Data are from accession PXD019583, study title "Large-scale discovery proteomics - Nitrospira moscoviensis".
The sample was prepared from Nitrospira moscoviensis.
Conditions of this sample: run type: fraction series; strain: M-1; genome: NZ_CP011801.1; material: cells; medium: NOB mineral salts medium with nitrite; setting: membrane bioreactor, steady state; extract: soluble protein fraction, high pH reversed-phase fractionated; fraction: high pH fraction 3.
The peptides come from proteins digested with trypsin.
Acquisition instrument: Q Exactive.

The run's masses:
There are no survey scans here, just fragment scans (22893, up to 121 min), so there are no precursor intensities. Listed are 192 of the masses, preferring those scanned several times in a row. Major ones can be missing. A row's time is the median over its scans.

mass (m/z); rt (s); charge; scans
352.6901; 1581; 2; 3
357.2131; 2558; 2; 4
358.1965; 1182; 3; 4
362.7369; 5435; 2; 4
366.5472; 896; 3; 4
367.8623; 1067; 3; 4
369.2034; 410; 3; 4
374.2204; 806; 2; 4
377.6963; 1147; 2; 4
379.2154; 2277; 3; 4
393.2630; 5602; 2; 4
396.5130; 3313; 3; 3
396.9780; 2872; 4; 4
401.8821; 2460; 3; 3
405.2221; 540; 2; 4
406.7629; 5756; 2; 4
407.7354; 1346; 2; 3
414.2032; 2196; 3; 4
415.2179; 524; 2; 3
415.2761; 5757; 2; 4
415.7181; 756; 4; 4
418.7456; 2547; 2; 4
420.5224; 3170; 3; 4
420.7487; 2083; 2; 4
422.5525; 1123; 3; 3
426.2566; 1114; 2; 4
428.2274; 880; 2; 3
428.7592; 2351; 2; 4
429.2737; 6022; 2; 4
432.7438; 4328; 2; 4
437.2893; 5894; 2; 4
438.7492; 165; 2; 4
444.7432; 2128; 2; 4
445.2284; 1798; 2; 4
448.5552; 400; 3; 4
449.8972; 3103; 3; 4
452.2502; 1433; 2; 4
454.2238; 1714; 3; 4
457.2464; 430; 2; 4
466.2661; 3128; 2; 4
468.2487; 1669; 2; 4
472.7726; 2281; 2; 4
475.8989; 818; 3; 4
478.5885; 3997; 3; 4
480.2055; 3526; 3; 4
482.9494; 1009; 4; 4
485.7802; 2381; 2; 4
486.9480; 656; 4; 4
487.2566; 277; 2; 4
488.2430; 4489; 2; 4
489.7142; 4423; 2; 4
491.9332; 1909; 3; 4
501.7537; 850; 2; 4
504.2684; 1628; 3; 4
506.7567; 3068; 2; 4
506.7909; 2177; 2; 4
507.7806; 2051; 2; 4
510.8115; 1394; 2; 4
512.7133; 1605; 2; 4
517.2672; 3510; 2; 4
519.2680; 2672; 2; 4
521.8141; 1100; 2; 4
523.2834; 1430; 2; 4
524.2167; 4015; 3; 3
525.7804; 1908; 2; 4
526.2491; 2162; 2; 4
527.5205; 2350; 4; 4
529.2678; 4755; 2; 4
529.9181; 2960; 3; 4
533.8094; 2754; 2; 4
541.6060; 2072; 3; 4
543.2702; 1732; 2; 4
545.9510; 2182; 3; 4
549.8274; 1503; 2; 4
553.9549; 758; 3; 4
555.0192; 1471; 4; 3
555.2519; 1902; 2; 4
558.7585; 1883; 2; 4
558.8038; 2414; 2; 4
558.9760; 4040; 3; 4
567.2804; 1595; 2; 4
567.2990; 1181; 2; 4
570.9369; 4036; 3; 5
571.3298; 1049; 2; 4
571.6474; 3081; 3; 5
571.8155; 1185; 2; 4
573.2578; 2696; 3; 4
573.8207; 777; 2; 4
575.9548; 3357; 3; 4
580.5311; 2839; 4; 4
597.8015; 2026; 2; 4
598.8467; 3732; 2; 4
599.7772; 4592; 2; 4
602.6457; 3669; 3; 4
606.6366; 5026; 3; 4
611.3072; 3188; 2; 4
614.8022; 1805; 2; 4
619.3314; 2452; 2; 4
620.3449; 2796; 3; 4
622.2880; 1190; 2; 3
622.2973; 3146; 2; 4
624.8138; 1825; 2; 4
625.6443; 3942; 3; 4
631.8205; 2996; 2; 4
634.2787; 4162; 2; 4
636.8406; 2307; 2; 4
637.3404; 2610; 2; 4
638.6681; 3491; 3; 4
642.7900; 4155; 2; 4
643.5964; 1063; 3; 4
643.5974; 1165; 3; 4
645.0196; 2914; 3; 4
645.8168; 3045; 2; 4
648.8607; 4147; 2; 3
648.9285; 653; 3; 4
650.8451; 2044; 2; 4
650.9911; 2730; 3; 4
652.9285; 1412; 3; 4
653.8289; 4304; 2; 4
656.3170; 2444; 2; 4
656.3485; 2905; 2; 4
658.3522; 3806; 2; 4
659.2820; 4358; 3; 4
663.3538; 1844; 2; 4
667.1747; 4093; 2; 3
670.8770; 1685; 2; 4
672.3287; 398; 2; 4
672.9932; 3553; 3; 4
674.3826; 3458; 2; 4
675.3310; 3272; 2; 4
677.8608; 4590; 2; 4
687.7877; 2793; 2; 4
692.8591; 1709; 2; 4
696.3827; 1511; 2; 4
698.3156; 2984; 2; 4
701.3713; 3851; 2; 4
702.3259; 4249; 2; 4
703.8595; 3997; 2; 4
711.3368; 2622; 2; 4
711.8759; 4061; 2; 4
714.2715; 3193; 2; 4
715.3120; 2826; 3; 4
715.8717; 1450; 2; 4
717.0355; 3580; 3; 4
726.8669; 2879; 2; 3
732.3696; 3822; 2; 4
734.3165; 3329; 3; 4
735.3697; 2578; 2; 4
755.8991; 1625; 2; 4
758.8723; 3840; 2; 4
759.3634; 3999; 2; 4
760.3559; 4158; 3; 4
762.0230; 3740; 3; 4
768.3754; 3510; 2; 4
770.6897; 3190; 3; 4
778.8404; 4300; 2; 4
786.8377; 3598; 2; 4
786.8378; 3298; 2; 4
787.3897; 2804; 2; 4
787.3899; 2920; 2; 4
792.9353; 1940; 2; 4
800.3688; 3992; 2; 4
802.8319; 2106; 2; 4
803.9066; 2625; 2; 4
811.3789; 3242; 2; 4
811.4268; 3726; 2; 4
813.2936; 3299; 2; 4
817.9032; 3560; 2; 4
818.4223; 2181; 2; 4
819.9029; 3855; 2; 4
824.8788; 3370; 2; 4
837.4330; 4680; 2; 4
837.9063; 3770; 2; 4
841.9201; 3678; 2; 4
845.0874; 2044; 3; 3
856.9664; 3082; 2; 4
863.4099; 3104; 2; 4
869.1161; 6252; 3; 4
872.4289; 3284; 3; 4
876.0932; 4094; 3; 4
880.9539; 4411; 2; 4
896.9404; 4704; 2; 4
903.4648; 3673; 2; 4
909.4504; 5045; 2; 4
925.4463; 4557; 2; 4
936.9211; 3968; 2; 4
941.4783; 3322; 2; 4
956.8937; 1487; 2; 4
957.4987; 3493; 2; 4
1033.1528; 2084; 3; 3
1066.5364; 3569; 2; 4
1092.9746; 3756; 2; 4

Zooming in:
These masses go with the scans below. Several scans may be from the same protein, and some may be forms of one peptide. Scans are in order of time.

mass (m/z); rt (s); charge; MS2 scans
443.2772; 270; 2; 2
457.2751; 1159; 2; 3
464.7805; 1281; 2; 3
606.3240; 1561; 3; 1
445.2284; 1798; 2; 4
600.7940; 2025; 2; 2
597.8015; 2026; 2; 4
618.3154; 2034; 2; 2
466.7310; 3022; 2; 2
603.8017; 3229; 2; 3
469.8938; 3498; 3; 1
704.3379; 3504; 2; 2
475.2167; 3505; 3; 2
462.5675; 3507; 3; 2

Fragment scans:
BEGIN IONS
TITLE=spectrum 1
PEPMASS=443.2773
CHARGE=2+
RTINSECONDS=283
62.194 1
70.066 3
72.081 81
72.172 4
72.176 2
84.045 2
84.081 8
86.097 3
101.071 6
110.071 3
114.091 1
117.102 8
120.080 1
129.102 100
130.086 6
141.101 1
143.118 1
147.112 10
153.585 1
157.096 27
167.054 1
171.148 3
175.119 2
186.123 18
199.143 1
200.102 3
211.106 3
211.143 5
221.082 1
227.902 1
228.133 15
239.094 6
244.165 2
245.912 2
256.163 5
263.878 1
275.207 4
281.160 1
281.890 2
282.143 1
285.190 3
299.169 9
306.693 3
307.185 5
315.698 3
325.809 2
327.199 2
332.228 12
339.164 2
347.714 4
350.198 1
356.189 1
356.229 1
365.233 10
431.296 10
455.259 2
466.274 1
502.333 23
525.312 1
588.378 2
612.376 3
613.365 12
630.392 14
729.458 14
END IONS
Ions assigned:
| m/z | ion |
|---|---|
| 72.08 | imm. V |
| 84.05 | imm. Q-NH3 |
| 84.08 | imm. K-NH3 |
| 101.07 | imm. Q |
| 129.10 | a2 |
| 130.09 | y1-NH3 |
| 147.11 | y1 |
| 157.10 | b2 |
| 171.15 | internal VV-CO |
| 186.12 | internal GK |
| 199.14 | internal VV |
| 200.10 | internal QA |
| 228.13 | internal VQ |
| 256.16 | b3 |
| 275.21 | y2 |
| 285.19 | internal VGK |
| 299.17 | internal VQA |
| 307.19 | y6-NH3++ |
| 315.70 | y6++ |
| 327.20 | internal VVQ |
| 332.23 | y3 |
| 356.19 | internal QAVG |
| 356.23 | internal AVGK |
| 365.23 | y7++ |
| 431.30 | y4 |
| 455.26 | b5 |
| 502.33 | y5 |
| 613.37 | y6-NH3 |
| 630.39 | y6 |
| 729.46 | y7 |
Best candidate: GVVQAVGKK
Confidence: 0.99

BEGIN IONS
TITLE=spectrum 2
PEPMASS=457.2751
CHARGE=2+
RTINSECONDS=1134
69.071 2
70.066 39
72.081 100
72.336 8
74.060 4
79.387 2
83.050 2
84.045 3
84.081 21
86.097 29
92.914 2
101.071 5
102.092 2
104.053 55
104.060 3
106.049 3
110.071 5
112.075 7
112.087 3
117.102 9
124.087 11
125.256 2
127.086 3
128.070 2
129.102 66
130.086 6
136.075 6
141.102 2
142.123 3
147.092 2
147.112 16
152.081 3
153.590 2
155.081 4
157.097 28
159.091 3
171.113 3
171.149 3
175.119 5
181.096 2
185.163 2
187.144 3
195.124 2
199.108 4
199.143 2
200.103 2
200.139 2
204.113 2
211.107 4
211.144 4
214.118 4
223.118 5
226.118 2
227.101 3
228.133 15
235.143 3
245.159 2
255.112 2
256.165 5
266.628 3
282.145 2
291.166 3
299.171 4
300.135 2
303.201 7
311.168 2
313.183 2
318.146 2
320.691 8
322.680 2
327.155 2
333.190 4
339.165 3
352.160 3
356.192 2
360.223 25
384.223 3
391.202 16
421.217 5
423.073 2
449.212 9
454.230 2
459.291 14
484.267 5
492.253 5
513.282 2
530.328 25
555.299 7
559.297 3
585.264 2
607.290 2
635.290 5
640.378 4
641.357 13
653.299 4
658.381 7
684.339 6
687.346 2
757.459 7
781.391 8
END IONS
Against scan 1, the neutral mass is about 28.00 Da heavier. The peaks in common include that scan's b2, b3 and y1. Moved by the same mass: that scan's y2 to 303.20, y3 to 360.22, y4 to 459.29, y5 to 530.33, y6 to 658.38.
Ions assigned:
| m/z | ion |
|---|---|
| 72.08 | imm. V |
| 84.05 | imm. Q-NH3 |
| 84.08 | imm. K-NH3 |
| 101.07 | imm. Q |
| 129.10 | a2 |
| 130.09 | y1-NH3 |
| 147.11 | y1 |
| 157.10 | b2 |
| 171.11 | internal AV |
| 171.15 | internal VV-CO |
| 199.14 | internal VV |
| 200.10 | internal QA |
| 200.14 | internal VQ-CO |
| 214.12 | internal GK[+27.9949] |
| 228.13 | internal VQ |
| 256.17 | b3 |
| 299.17 | internal VQA |
| 303.20 | y2 |
| 356.19 | internal QAVG |
| 360.22 | y3 |
| 384.22 | b4 |
| 459.29 | y4 |
| 530.33 | y5 |
| 641.36 | y6-NH3 |
| 658.38 | y6 |
| 757.46 | y7 |
Best candidate: GVVQAVGK[+27.9949]K
Confidence: 0.90

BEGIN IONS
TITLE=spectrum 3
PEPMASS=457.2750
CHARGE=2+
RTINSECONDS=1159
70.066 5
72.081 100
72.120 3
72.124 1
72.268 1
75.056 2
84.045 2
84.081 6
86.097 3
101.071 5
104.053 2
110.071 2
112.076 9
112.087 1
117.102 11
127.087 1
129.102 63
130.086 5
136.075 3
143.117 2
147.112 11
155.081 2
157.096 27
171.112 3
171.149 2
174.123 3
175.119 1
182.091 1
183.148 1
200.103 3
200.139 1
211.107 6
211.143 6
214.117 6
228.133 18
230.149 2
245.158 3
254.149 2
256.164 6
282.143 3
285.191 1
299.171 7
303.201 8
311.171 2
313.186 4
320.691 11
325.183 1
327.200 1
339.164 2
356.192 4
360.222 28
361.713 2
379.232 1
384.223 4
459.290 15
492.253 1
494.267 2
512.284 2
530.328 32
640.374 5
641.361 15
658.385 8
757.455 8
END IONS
The same precursor as scan 2 and at about the same time. Recurring here: that scan's b4, y1, y2, y3, y4, y5, y6 and y7.
Ions assigned:
| m/z | ion |
|---|---|
| 72.08 | imm. V |
| 84.05 | imm. Q-NH3 |
| 84.08 | imm. K-NH3 |
| 101.07 | imm. Q |
| 129.10 | a2 |
| 130.09 | y1-NH3 |
| 143.12 | internal AV-CO |
| 147.11 | y1 |
| 157.10 | b2 |
| 171.11 | internal AV |
| 200.10 | internal QA |
| 200.14 | internal VQ-CO |
| 214.12 | internal GK[+27.9949] |
| 228.13 | internal VQ |
| 230.15 | y4++ |
| 256.16 | b3 |
| 285.19 | y2-H2O |
| 299.17 | internal VQA |
| 303.20 | y2 |
| 313.19 | internal VGK[+27.9949] |
| 327.20 | internal VVQ |
| 356.19 | internal QAVG |
| 360.22 | y3 |
| 379.23 | y7++ |
| 384.22 | b4 |
| 459.29 | y4 |
| 530.33 | y5 |
| 641.36 | y6-NH3 |
| 658.39 | y6 |
| 757.46 | y7 |
Best candidate: GVVQAVGK[+27.9949]K
Confidence: 0.90

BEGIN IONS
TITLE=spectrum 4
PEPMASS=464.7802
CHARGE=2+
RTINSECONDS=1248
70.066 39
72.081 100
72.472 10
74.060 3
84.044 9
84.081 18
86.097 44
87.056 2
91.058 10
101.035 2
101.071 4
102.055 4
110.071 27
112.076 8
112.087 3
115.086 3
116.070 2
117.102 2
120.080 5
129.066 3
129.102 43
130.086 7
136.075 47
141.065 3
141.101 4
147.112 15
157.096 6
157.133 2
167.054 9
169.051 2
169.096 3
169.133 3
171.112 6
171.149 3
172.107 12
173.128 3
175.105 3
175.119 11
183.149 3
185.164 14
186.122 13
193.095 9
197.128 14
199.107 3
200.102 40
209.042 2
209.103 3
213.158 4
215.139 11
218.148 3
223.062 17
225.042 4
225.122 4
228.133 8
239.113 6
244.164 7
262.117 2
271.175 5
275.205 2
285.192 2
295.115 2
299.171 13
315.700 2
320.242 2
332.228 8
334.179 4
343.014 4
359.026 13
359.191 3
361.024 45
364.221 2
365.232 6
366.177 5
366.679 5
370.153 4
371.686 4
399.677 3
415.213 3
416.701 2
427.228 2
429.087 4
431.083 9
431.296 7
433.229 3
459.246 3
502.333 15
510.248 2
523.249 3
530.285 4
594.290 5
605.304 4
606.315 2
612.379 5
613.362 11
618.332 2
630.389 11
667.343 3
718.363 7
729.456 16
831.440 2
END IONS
Relative to scan 1, the neutral mass is about 43.01 Da heavier. Shared peaks include that scan's y2, y3, y4, y5, y6, y6++, y7 and y7++. Shifted by that mass: scan 1's b2 to 200.10, b3 to 299.17.
Ions assigned:
| m/z | ion |
|---|---|
| 72.08 | imm. V |
| 84.04 | imm. Q-NH3 |
| 84.08 | imm. K-NH3 |
| 101.04 | b1 |
| 101.07 | imm. Q |
| 129.10 | y1-H2O |
| 130.09 | y1-NH3 |
| 147.11 | y1 |
| 172.11 | a2 |
| 200.10 | b2 |
| 228.13 | internal AVG |
| 271.18 | a3 |
| 275.21 | y2 |
| 285.19 | internal VGK |
| 299.17 | b3 |
| 315.70 | y6++ |
| 332.23 | y3 |
| 365.23 | y7++ |
| 427.23 | b4 |
| 431.30 | y4 |
| 502.33 | y5 |
| 613.36 | y6-NH3 |
| 630.39 | y6 |
| 729.46 | y7 |
Best candidate: [+43.0058]-GVVQAVGKK
Confidence: 0.80

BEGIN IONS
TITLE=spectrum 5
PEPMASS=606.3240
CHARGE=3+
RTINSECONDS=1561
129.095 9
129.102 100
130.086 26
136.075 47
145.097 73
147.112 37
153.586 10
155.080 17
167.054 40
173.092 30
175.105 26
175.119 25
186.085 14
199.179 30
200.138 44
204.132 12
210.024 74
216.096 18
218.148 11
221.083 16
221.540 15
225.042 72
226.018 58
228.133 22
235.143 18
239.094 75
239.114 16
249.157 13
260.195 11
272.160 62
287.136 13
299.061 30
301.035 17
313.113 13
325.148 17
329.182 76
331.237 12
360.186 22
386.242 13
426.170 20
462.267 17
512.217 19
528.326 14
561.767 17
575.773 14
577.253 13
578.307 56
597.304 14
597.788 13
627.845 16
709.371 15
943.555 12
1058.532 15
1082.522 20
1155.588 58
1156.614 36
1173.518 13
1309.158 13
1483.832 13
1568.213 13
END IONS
Ions assigned:
| m/z | ion |
|---|---|
| 136.08 | imm. Y |
| 145.10 | a2 |
| 155.08 | b2-H2O |
| 173.09 | b2 |
| 175.12 | y1 |
| 228.13 | internal GGI |
| 287.14 | b4 |
| 329.18 | y5++ |
| 386.24 | internal KEK |
| 528.33 | y4 |
| 578.31 | y10++ |
| 627.85 | y11++ |
| 709.37 | b14++ |
Best candidate: TAGGIYVPDSAKEKPQR
Confidence: 0.90

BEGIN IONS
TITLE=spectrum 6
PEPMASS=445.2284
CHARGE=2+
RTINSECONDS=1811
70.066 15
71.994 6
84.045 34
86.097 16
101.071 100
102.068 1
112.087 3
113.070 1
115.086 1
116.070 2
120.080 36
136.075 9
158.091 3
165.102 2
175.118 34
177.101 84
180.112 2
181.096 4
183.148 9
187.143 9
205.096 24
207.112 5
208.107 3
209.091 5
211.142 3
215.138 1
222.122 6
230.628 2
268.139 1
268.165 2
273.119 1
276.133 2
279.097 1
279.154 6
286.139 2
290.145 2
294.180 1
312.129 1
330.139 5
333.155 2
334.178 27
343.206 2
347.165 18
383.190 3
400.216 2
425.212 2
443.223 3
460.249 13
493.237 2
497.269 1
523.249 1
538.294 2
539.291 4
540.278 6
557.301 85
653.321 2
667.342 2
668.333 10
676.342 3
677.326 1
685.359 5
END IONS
Ions assigned:
| m/z | ion |
|---|---|
| 70.07 | imm. P |
| 84.05 | imm. Q-NH3 |
| 86.10 | imm. L/I |
| 101.07 | imm. Q |
| 112.09 | imm. R-NH3 |
| 120.08 | imm. F |
| 158.09 | y1-NH3 |
| 175.12 | y1 |
| 177.10 | a2 |
| 183.15 | internal PL-CO |
| 205.10 | b2 |
| 211.14 | internal PL |
| 230.63 | y4++ |
| 268.17 | internal PLG |
| 273.12 | y2-NH3 |
| 276.13 | internal FQ |
| 279.15 | y5++ |
| 286.14 | internal LGD |
| 290.15 | y2 |
| 330.14 | y3-NH3 |
| 333.16 | b3 |
| 334.18 | y6-H2O++ |
| 347.17 | y3 |
| 383.19 | internal PLGD |
| 443.22 | y4-NH3 |
| 460.25 | y4 |
| 539.29 | y5-H2O |
| 540.28 | y5-NH3 |
| 557.30 | y5 |
| 667.34 | y6-H2O |
| 668.33 | y6-NH3 |
| 685.36 | y6 |
Best candidate: GFQPLGDR
Confidence: 0.99

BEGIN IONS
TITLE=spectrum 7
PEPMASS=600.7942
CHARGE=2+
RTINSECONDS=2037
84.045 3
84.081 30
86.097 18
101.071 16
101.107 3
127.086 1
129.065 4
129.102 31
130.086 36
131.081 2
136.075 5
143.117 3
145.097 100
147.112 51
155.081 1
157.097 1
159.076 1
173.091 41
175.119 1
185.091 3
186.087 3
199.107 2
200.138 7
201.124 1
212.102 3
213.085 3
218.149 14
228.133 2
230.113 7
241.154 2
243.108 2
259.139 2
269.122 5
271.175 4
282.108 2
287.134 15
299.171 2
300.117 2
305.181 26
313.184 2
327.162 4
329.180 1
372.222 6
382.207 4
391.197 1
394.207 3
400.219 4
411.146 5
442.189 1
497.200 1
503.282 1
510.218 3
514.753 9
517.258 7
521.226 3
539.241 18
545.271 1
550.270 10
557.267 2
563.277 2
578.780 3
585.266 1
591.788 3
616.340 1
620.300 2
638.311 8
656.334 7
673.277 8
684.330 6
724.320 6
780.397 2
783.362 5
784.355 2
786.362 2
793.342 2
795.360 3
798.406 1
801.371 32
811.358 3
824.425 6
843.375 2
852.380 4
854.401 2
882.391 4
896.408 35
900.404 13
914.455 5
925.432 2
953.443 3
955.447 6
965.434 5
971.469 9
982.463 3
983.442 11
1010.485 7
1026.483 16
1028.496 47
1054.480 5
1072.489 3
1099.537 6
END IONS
Ions assigned:
| m/z | ion |
|---|---|
| 84.08 | imm. K-NH3 |
| 86.10 | imm. L/I |
| 101.07 | internal AG-CO |
| 101.11 | imm. K |
| 129.07 | internal AG |
| 129.10 | y1-H2O |
| 130.09 | y1-NH3 |
| 131.08 | internal SA-CO |
| 136.08 | imm. Y |
| 145.10 | a2 |
| 147.11 | y1 |
| 155.08 | b2-H2O |
| 159.08 | internal SA |
| 173.09 | b2 |
| 186.09 | internal AGG |
| 200.14 | y2-H2O |
| 201.12 | y2-NH3 |
| 212.10 | b3-H2O |
| 218.15 | y2 |
| 228.13 | internal GGI |
| 230.11 | b3 |
| 259.14 | a4 |
| 269.12 | b4-H2O |
| 287.13 | b4 |
| 299.17 | internal AGGI |
| 305.18 | y3 |
| 372.22 | a5 |
| 382.21 | b5-H2O |
| 391.20 | internal GGIY |
| 400.22 | b5 |
| 442.19 | y4 |
| 497.20 | internal YVPD[+21.9819] |
| 514.75 | y10++ |
| 521.23 | y5-H2O |
| 539.24 | y5 |
| 545.27 | b6-H2O |
| 550.27 | y11++ |
| 563.28 | b6 |
| 591.79 | prec-H2O++ |
| 620.30 | y6-H2O |
| 638.31 | y6 |
| 783.36 | y7-H2O |
| 801.37 | y7 |
| 896.41 | b9 |
| 914.46 | y8 |
| 955.45 | a10 |
| 965.43 | b10-H2O |
| 971.47 | y9 |
| 983.44 | b10 |
| 1010.49 | y10-H2O |
| 1026.48 | a11 |
| 1028.50 | y10 |
| 1054.48 | b11 |
| 1099.54 | y11 |
Best candidate: TAGGIYVPDSAK and a sodium ion in place of a proton (+21.982 Da), position not fixed by the fragments
Confidence: 0.90

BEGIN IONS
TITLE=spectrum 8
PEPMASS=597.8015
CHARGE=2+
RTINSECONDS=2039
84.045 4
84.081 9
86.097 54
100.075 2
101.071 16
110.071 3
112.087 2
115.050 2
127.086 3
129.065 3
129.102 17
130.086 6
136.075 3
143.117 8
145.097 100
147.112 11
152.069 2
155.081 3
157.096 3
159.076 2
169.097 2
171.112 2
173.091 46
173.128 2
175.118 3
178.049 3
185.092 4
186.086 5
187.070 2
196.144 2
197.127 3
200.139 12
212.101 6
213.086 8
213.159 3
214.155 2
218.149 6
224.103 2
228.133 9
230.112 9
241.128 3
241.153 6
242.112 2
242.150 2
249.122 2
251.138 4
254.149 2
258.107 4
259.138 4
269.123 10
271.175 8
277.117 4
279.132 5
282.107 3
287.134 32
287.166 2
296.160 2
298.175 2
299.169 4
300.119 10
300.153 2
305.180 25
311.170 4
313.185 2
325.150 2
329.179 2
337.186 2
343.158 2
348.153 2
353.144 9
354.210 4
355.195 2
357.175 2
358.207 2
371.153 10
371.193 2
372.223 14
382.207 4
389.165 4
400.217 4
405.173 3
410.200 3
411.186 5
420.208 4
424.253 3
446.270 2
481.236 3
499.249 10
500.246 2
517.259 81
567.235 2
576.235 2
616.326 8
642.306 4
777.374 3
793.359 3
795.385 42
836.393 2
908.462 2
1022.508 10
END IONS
Ions assigned: none made
Best candidate: no reliable match

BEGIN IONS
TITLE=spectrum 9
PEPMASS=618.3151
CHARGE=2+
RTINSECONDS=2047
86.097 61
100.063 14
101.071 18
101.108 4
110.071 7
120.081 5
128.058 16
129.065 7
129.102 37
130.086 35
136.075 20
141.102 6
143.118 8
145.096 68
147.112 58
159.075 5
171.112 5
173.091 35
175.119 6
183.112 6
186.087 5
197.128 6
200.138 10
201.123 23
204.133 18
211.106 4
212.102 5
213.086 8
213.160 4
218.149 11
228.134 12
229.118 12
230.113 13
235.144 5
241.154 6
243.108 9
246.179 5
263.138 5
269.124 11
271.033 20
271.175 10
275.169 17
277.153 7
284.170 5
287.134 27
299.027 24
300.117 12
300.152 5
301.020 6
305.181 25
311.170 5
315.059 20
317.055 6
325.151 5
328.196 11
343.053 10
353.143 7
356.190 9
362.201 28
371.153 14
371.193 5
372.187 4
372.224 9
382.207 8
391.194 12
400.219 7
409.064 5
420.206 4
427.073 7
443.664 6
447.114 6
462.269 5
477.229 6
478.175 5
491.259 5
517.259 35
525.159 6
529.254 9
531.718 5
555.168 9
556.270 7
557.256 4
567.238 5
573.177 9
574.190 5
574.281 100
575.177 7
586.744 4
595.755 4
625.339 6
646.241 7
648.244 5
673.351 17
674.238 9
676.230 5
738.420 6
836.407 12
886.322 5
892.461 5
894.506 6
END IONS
Against scan 7, the neutral mass is about 35.04 Da heavier. The peaks in common include that scan's b2, b3, b4, b5, y1, y2 and y3. Moved by the same mass: that scan's y4 to 477.23, y5 to 574.28, y6 to 673.35, y7 to 836.41.
Ions assigned:
| m/z | ion |
|---|---|
| 86.10 | imm. L/I |
| 101.07 | internal AG-CO |
| 101.11 | imm. K |
| 129.07 | internal AG |
| 129.10 | y1-H2O |
| 130.09 | y1-NH3 |
| 136.08 | imm. Y |
| 143.12 | internal GI-CO |
| 145.10 | a2 |
| 147.11 | y1 |
| 159.08 | internal SA |
| 171.11 | internal GI |
| 173.09 | b2 |
| 186.09 | internal AGG |
| 197.13 | internal VP |
| 200.14 | y2-H2O |
| 201.12 | y2-NH3 |
| 212.10 | b3-H2O |
| 218.15 | y2 |
| 228.13 | internal GGI |
| 230.11 | b3 |
| 235.14 | internal YV-CO |
| 263.14 | internal YV |
| 269.12 | b4-H2O |
| 277.15 | internal IY |
| 287.13 | b4 |
| 305.18 | y3 |
| 372.22 | a5 |
| 382.21 | b5-H2O |
| 391.19 | internal GGIY |
| 400.22 | b5 |
| 477.23 | y4 |
| 556.27 | y5-H2O |
| 557.26 | y5-NH3 |
| 574.28 | y5 |
| 673.35 | y6 |
| 836.41 | y7 |
Best candidate: TAGGIYVPD[+57.0215]SAK
Confidence: 0.70

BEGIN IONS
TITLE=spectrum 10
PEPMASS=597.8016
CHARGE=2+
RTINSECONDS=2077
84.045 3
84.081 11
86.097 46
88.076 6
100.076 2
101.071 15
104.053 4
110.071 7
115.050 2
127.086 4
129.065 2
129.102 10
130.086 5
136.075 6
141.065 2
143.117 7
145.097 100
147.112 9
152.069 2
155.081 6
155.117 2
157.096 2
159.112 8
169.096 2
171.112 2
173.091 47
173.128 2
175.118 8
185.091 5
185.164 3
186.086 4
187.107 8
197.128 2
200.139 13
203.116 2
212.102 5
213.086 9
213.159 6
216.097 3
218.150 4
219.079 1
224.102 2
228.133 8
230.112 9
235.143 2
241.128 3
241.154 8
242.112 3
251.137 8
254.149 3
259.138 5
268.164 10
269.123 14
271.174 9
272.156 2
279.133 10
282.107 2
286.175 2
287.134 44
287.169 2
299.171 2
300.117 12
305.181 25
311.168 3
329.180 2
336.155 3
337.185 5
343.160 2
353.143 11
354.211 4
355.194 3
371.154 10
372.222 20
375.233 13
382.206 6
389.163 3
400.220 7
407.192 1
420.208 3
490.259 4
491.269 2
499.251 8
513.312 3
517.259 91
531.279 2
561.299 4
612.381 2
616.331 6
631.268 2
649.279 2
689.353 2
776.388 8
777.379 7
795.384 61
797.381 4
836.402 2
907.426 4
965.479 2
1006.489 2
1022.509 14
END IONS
Ions assigned: none made
Best candidate: unidentified

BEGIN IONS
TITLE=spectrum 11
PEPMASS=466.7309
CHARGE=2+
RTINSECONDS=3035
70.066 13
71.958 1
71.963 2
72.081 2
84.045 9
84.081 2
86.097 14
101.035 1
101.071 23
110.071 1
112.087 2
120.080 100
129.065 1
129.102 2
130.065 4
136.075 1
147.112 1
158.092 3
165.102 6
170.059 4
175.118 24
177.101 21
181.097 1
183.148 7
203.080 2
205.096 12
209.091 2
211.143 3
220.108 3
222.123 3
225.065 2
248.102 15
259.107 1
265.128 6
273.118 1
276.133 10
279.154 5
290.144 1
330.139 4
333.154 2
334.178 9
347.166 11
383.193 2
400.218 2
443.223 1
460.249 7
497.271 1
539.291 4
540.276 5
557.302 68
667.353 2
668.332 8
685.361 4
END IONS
Against scan 6, this peptide measures about 43.00 Da heavier. Shared peaks include that scan's y1, y2, y3, y4, y5, y5++ and y6. Moved by the same mass: scan 6's b2 to 248.10.
Ions assigned:
| m/z | ion |
|---|---|
| 70.07 | imm. P |
| 84.05 | imm. Q-NH3 |
| 86.10 | imm. L/I |
| 101.04 | b1 |
| 101.07 | imm. Q |
| 112.09 | imm. R-NH3 |
| 120.08 | imm. F |
| 158.09 | y1-NH3 |
| 175.12 | y1 |
| 183.15 | internal PL-CO |
| 211.14 | internal PL |
| 220.11 | a2 |
| 248.10 | b2 |
| 273.12 | y2-NH3 |
| 276.13 | internal FQ |
| 279.15 | y5++ |
| 290.14 | y2 |
| 330.14 | y3-NH3 |
| 334.18 | y6-H2O++ |
| 347.17 | y3 |
| 383.19 | internal PLGD |
| 443.22 | y4-NH3 |
| 460.25 | y4 |
| 539.29 | y5-H2O |
| 540.28 | y5-NH3 |
| 557.30 | y5 |
| 667.35 | y6-H2O |
| 668.33 | y6-NH3 |
| 685.36 | y6 |
Best candidate: [+43.0058]-GFQPLGDR
Confidence: 0.85

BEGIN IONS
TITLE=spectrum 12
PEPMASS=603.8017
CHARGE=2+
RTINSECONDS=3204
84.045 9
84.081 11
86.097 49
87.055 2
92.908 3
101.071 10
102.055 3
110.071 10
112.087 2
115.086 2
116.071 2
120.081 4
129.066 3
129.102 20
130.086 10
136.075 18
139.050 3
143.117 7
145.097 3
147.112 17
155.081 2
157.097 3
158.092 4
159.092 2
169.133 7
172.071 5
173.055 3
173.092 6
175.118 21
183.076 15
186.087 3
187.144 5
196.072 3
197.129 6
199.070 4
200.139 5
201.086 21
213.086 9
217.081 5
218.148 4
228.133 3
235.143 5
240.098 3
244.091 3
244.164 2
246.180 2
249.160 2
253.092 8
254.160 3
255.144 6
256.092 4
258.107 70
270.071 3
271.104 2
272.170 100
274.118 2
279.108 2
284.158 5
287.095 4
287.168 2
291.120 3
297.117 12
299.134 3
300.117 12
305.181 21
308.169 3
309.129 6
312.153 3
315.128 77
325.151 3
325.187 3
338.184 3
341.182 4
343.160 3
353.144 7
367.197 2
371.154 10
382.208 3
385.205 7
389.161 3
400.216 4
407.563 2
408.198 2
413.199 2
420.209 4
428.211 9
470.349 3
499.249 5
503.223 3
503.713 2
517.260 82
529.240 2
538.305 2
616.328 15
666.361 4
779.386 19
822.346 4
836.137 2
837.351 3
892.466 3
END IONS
Compared with scan 7, the neutral mass is about 6.01 Da heavier. The peaks in common include scan 7's y1, y2 and y3.
Ions assigned:
| m/z | ion |
|---|---|
| 84.08 | imm. K-NH3 |
| 86.10 | imm. L/I |
| 101.07 | internal AG-CO |
| 102.06 | a1 |
| 129.07 | internal AG |
| 129.10 | y1-H2O |
| 130.09 | y1-NH3 |
| 136.08 | imm. Y |
| 147.11 | y1 |
| 169.13 | internal VP-CO |
| 173.09 | a2 |
| 183.08 | b2-H2O |
| 186.09 | internal AGG |
| 197.13 | internal VP |
| 200.14 | y2-H2O |
| 201.09 | b2 |
| 213.09 | internal PD |
| 218.15 | y2 |
| 228.13 | internal GGI |
| 240.10 | b3-H2O |
| 258.11 | b3 |
| 287.17 | y3-H2O |
| 297.12 | b4-H2O |
| 300.12 | internal PDS |
| 305.18 | y3 |
| 312.15 | internal VPD |
| 315.13 | b4 |
| 371.15 | internal PDSA |
| 400.22 | a5 |
| 420.21 | y4 |
| 428.21 | b5 |
| 499.25 | y5-H2O |
| 517.26 | y5 |
| 616.33 | y6 |
| 779.39 | y7 |
| 892.47 | y8 |
Best candidate: [+27.9949]-TAGGIYVPDSAK
Confidence: 0.90

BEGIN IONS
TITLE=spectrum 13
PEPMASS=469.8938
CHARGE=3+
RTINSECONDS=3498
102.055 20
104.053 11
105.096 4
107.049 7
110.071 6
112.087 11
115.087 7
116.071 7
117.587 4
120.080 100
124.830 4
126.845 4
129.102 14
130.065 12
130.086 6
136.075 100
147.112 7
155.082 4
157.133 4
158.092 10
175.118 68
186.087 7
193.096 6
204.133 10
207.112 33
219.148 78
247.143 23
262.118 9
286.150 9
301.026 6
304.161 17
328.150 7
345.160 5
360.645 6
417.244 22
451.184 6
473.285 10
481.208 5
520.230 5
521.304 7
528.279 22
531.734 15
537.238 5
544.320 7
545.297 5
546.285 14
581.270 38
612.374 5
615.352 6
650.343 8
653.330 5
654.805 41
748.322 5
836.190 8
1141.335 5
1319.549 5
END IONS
Ions assigned:
| m/z | ion |
|---|---|
| 102.06 | imm. E |
| 112.09 | imm. R-NH3 |
| 120.08 | imm. F |
| 136.08 | imm. Y |
| 158.09 | y1-NH3 |
| 175.12 | y1 |
| 219.15 | a2 |
| 247.14 | b2 |
| 286.15 | y2-H2O |
| 304.16 | y2 |
| 417.24 | y3 |
| 481.21 | y7++ |
| 528.28 | y4-H2O |
| 531.73 | y8++ |
| 546.29 | y4 |
| 581.27 | y9++ |
| 654.81 | y10++ |
Best candidate: VFVTYTEELER + a sodium ion in place of a proton (+21.982 Da) (site open)
Confidence: 0.90

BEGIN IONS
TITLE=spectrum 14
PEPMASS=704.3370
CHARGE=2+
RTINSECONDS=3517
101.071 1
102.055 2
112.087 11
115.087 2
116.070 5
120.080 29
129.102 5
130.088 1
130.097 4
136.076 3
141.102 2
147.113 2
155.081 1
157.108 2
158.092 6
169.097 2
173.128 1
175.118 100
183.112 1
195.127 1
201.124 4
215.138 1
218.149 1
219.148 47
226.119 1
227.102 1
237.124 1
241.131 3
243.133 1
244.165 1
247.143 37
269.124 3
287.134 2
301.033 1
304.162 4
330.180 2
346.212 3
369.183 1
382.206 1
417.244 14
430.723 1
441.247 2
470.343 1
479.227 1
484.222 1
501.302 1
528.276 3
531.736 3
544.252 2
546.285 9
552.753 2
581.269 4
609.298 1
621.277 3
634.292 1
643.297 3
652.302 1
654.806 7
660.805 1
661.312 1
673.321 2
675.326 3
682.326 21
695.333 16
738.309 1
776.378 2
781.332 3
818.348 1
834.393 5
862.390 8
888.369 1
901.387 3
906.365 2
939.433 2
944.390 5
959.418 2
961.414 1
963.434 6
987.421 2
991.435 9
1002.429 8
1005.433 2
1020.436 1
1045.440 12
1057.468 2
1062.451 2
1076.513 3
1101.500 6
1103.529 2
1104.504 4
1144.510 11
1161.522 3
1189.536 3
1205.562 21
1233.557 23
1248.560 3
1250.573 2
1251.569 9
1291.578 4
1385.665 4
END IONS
The same neutral mass and time as scan 13, whose b2, y2, y3, y4, y8++, y9++ and y10++ recur. So it is probably the same peptide, although on its own this scan gives no match.
Ions assigned: none made
Best candidate: no reliable match

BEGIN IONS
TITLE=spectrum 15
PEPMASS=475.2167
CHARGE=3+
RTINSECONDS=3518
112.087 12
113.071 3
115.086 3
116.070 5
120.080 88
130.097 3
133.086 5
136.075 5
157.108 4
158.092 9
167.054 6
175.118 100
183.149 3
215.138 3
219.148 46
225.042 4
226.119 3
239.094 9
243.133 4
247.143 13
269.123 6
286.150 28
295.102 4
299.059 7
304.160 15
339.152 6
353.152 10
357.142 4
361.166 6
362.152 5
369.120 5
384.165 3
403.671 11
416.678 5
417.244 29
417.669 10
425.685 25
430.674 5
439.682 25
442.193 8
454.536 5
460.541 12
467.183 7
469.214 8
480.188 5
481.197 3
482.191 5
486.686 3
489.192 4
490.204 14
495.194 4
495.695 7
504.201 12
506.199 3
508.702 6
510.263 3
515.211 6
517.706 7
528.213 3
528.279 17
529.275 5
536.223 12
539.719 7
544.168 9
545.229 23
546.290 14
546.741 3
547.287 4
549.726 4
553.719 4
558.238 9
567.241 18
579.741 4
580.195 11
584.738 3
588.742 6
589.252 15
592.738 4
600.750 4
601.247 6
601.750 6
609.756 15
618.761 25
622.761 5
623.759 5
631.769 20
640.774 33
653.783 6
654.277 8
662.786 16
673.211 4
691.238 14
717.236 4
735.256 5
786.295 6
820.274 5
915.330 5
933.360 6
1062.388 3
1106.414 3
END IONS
Relative to scan 13, this peptide measures about 15.97 Da heavier. Shared peaks include scan 13's b2, y1, y2, y3 and y4. Moved by the same mass, divided by the ion's charge: scan 13's y7++ to 489.19, y8++ to 539.72, y9++ to 589.25, y10++ to 662.79.
Ions assigned:
| m/z | ion |
|---|---|
| 112.09 | imm. R-NH3 |
| 120.08 | imm. F |
| 136.08 | imm. Y |
| 157.11 | y1-H2O |
| 158.09 | y1-NH3 |
| 175.12 | y1 |
| 215.14 | internal EL-CO |
| 219.15 | a2 |
| 243.13 | internal EL |
| 247.14 | b2 |
| 286.15 | y2-H2O |
| 304.16 | y2 |
| 357.14 | y5++ |
| 417.24 | y3 |
| 442.19 | y10+++ |
| 469.21 | prec-H2O+++ |
| 480.19 | y7-H2O++ |
| 489.19 | y7++ |
| 528.28 | y4-H2O |
| 539.72 | y8++ |
| 546.29 | y4 |
| 589.25 | y9++ |
| 653.78 | y10-H2O++ |
| 654.28 | y10-NH3++ |
| 662.79 | y10++ |
Best candidate: VFVTYTEELER + a calcium ion in place of two protons (+37.947 Da) (site open)
Confidence: 0.90

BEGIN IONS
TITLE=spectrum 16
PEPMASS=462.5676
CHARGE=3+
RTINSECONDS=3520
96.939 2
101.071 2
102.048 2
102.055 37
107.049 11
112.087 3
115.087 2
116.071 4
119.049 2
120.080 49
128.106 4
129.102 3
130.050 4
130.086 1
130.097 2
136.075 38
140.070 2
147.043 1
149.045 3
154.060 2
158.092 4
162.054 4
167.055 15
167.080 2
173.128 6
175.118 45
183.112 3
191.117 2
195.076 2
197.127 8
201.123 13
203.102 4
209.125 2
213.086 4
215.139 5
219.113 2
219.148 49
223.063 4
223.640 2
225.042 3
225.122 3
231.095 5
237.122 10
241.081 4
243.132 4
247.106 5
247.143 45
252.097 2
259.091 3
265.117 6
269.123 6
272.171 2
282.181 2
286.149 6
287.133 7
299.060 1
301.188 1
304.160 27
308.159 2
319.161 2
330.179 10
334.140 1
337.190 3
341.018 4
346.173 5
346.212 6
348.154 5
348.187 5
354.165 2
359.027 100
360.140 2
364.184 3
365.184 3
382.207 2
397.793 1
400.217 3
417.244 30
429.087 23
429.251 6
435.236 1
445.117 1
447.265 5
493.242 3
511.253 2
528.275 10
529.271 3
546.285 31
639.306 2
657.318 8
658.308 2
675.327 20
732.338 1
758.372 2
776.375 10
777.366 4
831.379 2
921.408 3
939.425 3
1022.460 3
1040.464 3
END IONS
Compared with scan 13, this peptide measures about 21.98 Da lighter. Recurring here: scan 13's b2, y1, y2, y3 and y4.
Ions assigned:
| m/z | ion |
|---|---|
| 102.06 | imm. E |
| 112.09 | imm. R-NH3 |
| 120.08 | imm. F |
| 136.08 | imm. Y |
| 158.09 | y1-NH3 |
| 173.13 | internal VT-CO |
| 175.12 | y1 |
| 183.11 | internal VT-H2O |
| 201.12 | internal VT |
| 203.10 | internal TE-CO |
| 209.13 | y3++ |
| 213.09 | internal TE-H2O |
| 215.14 | internal EL-CO |
| 219.15 | a2 |
| 225.12 | internal EL-H2O |
| 231.10 | internal TE |
| 237.12 | internal TY-CO |
| 241.08 | internal EE-H2O |
| 243.13 | internal EL |
| 247.11 | internal TY-H2O |
| 247.14 | b2 |
| 259.09 | internal EE |
| 265.12 | internal TY |
| 286.15 | y2-H2O |
| 287.13 | y2-NH3 |
| 304.16 | y2 |
| 346.17 | internal VTY-H2O |
| 346.21 | b3 |
| 360.14 | internal TEE |
| 364.18 | internal VTY |
| 400.22 | y3-NH3 |
| 417.24 | y3 |
| 429.25 | b4-H2O |
| 511.25 | internal FVTY |
| 528.28 | y4-H2O |
| 546.29 | y4 |
| 657.32 | y5-H2O |
| 675.33 | y5 |
| 776.38 | y6 |
Best candidate: VFVTYTEELER
Confidence: 0.99

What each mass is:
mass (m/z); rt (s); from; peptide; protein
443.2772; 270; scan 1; GVVQAVGKK; groS
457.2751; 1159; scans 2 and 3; GVVQAVGK[+27.9949]K; groS
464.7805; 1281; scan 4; [+43.0058]-GVVQAVGKK (uncertain); groS, if the peptide is right
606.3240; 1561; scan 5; TAGGIYVPDSAKEKPQR; groS
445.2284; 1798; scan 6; GFQPLGDR; groS
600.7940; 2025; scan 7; TAGGIYVPDSAK + a sodium ion in place of a proton (+21.982 Da) (site open); groS
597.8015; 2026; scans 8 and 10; unknown; -
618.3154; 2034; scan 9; TAGGIYVPD[+57.0215]SAK (uncertain); groS, if the peptide is right
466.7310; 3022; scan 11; [+43.0058]-GFQPLGDR; groS
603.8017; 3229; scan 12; [+27.9949]-TAGGIYVPDSAK; groS
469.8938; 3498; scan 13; VFVTYTEELER + a sodium ion in place of a proton (+21.982 Da) (site open); groS
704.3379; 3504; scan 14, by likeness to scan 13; VFVTYTEELER + a sodium ion in place of a proton (+21.982 Da) (site open); groS
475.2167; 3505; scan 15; VFVTYTEELER, carrying a calcium ion in place of two protons (+37.947 Da) at an undetermined site; groS
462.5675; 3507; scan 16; VFVTYTEELER; groS

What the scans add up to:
- Scans 1, 2, 3, 5, 6, 7, 11, 12, 13, 15 and 16: 5 peptides of Co-chaperonin GroES (groS, A0A0K2GAU8). These scans cover residues 14-58 of its 99 residues. Scans 4 and 9 may belong here too.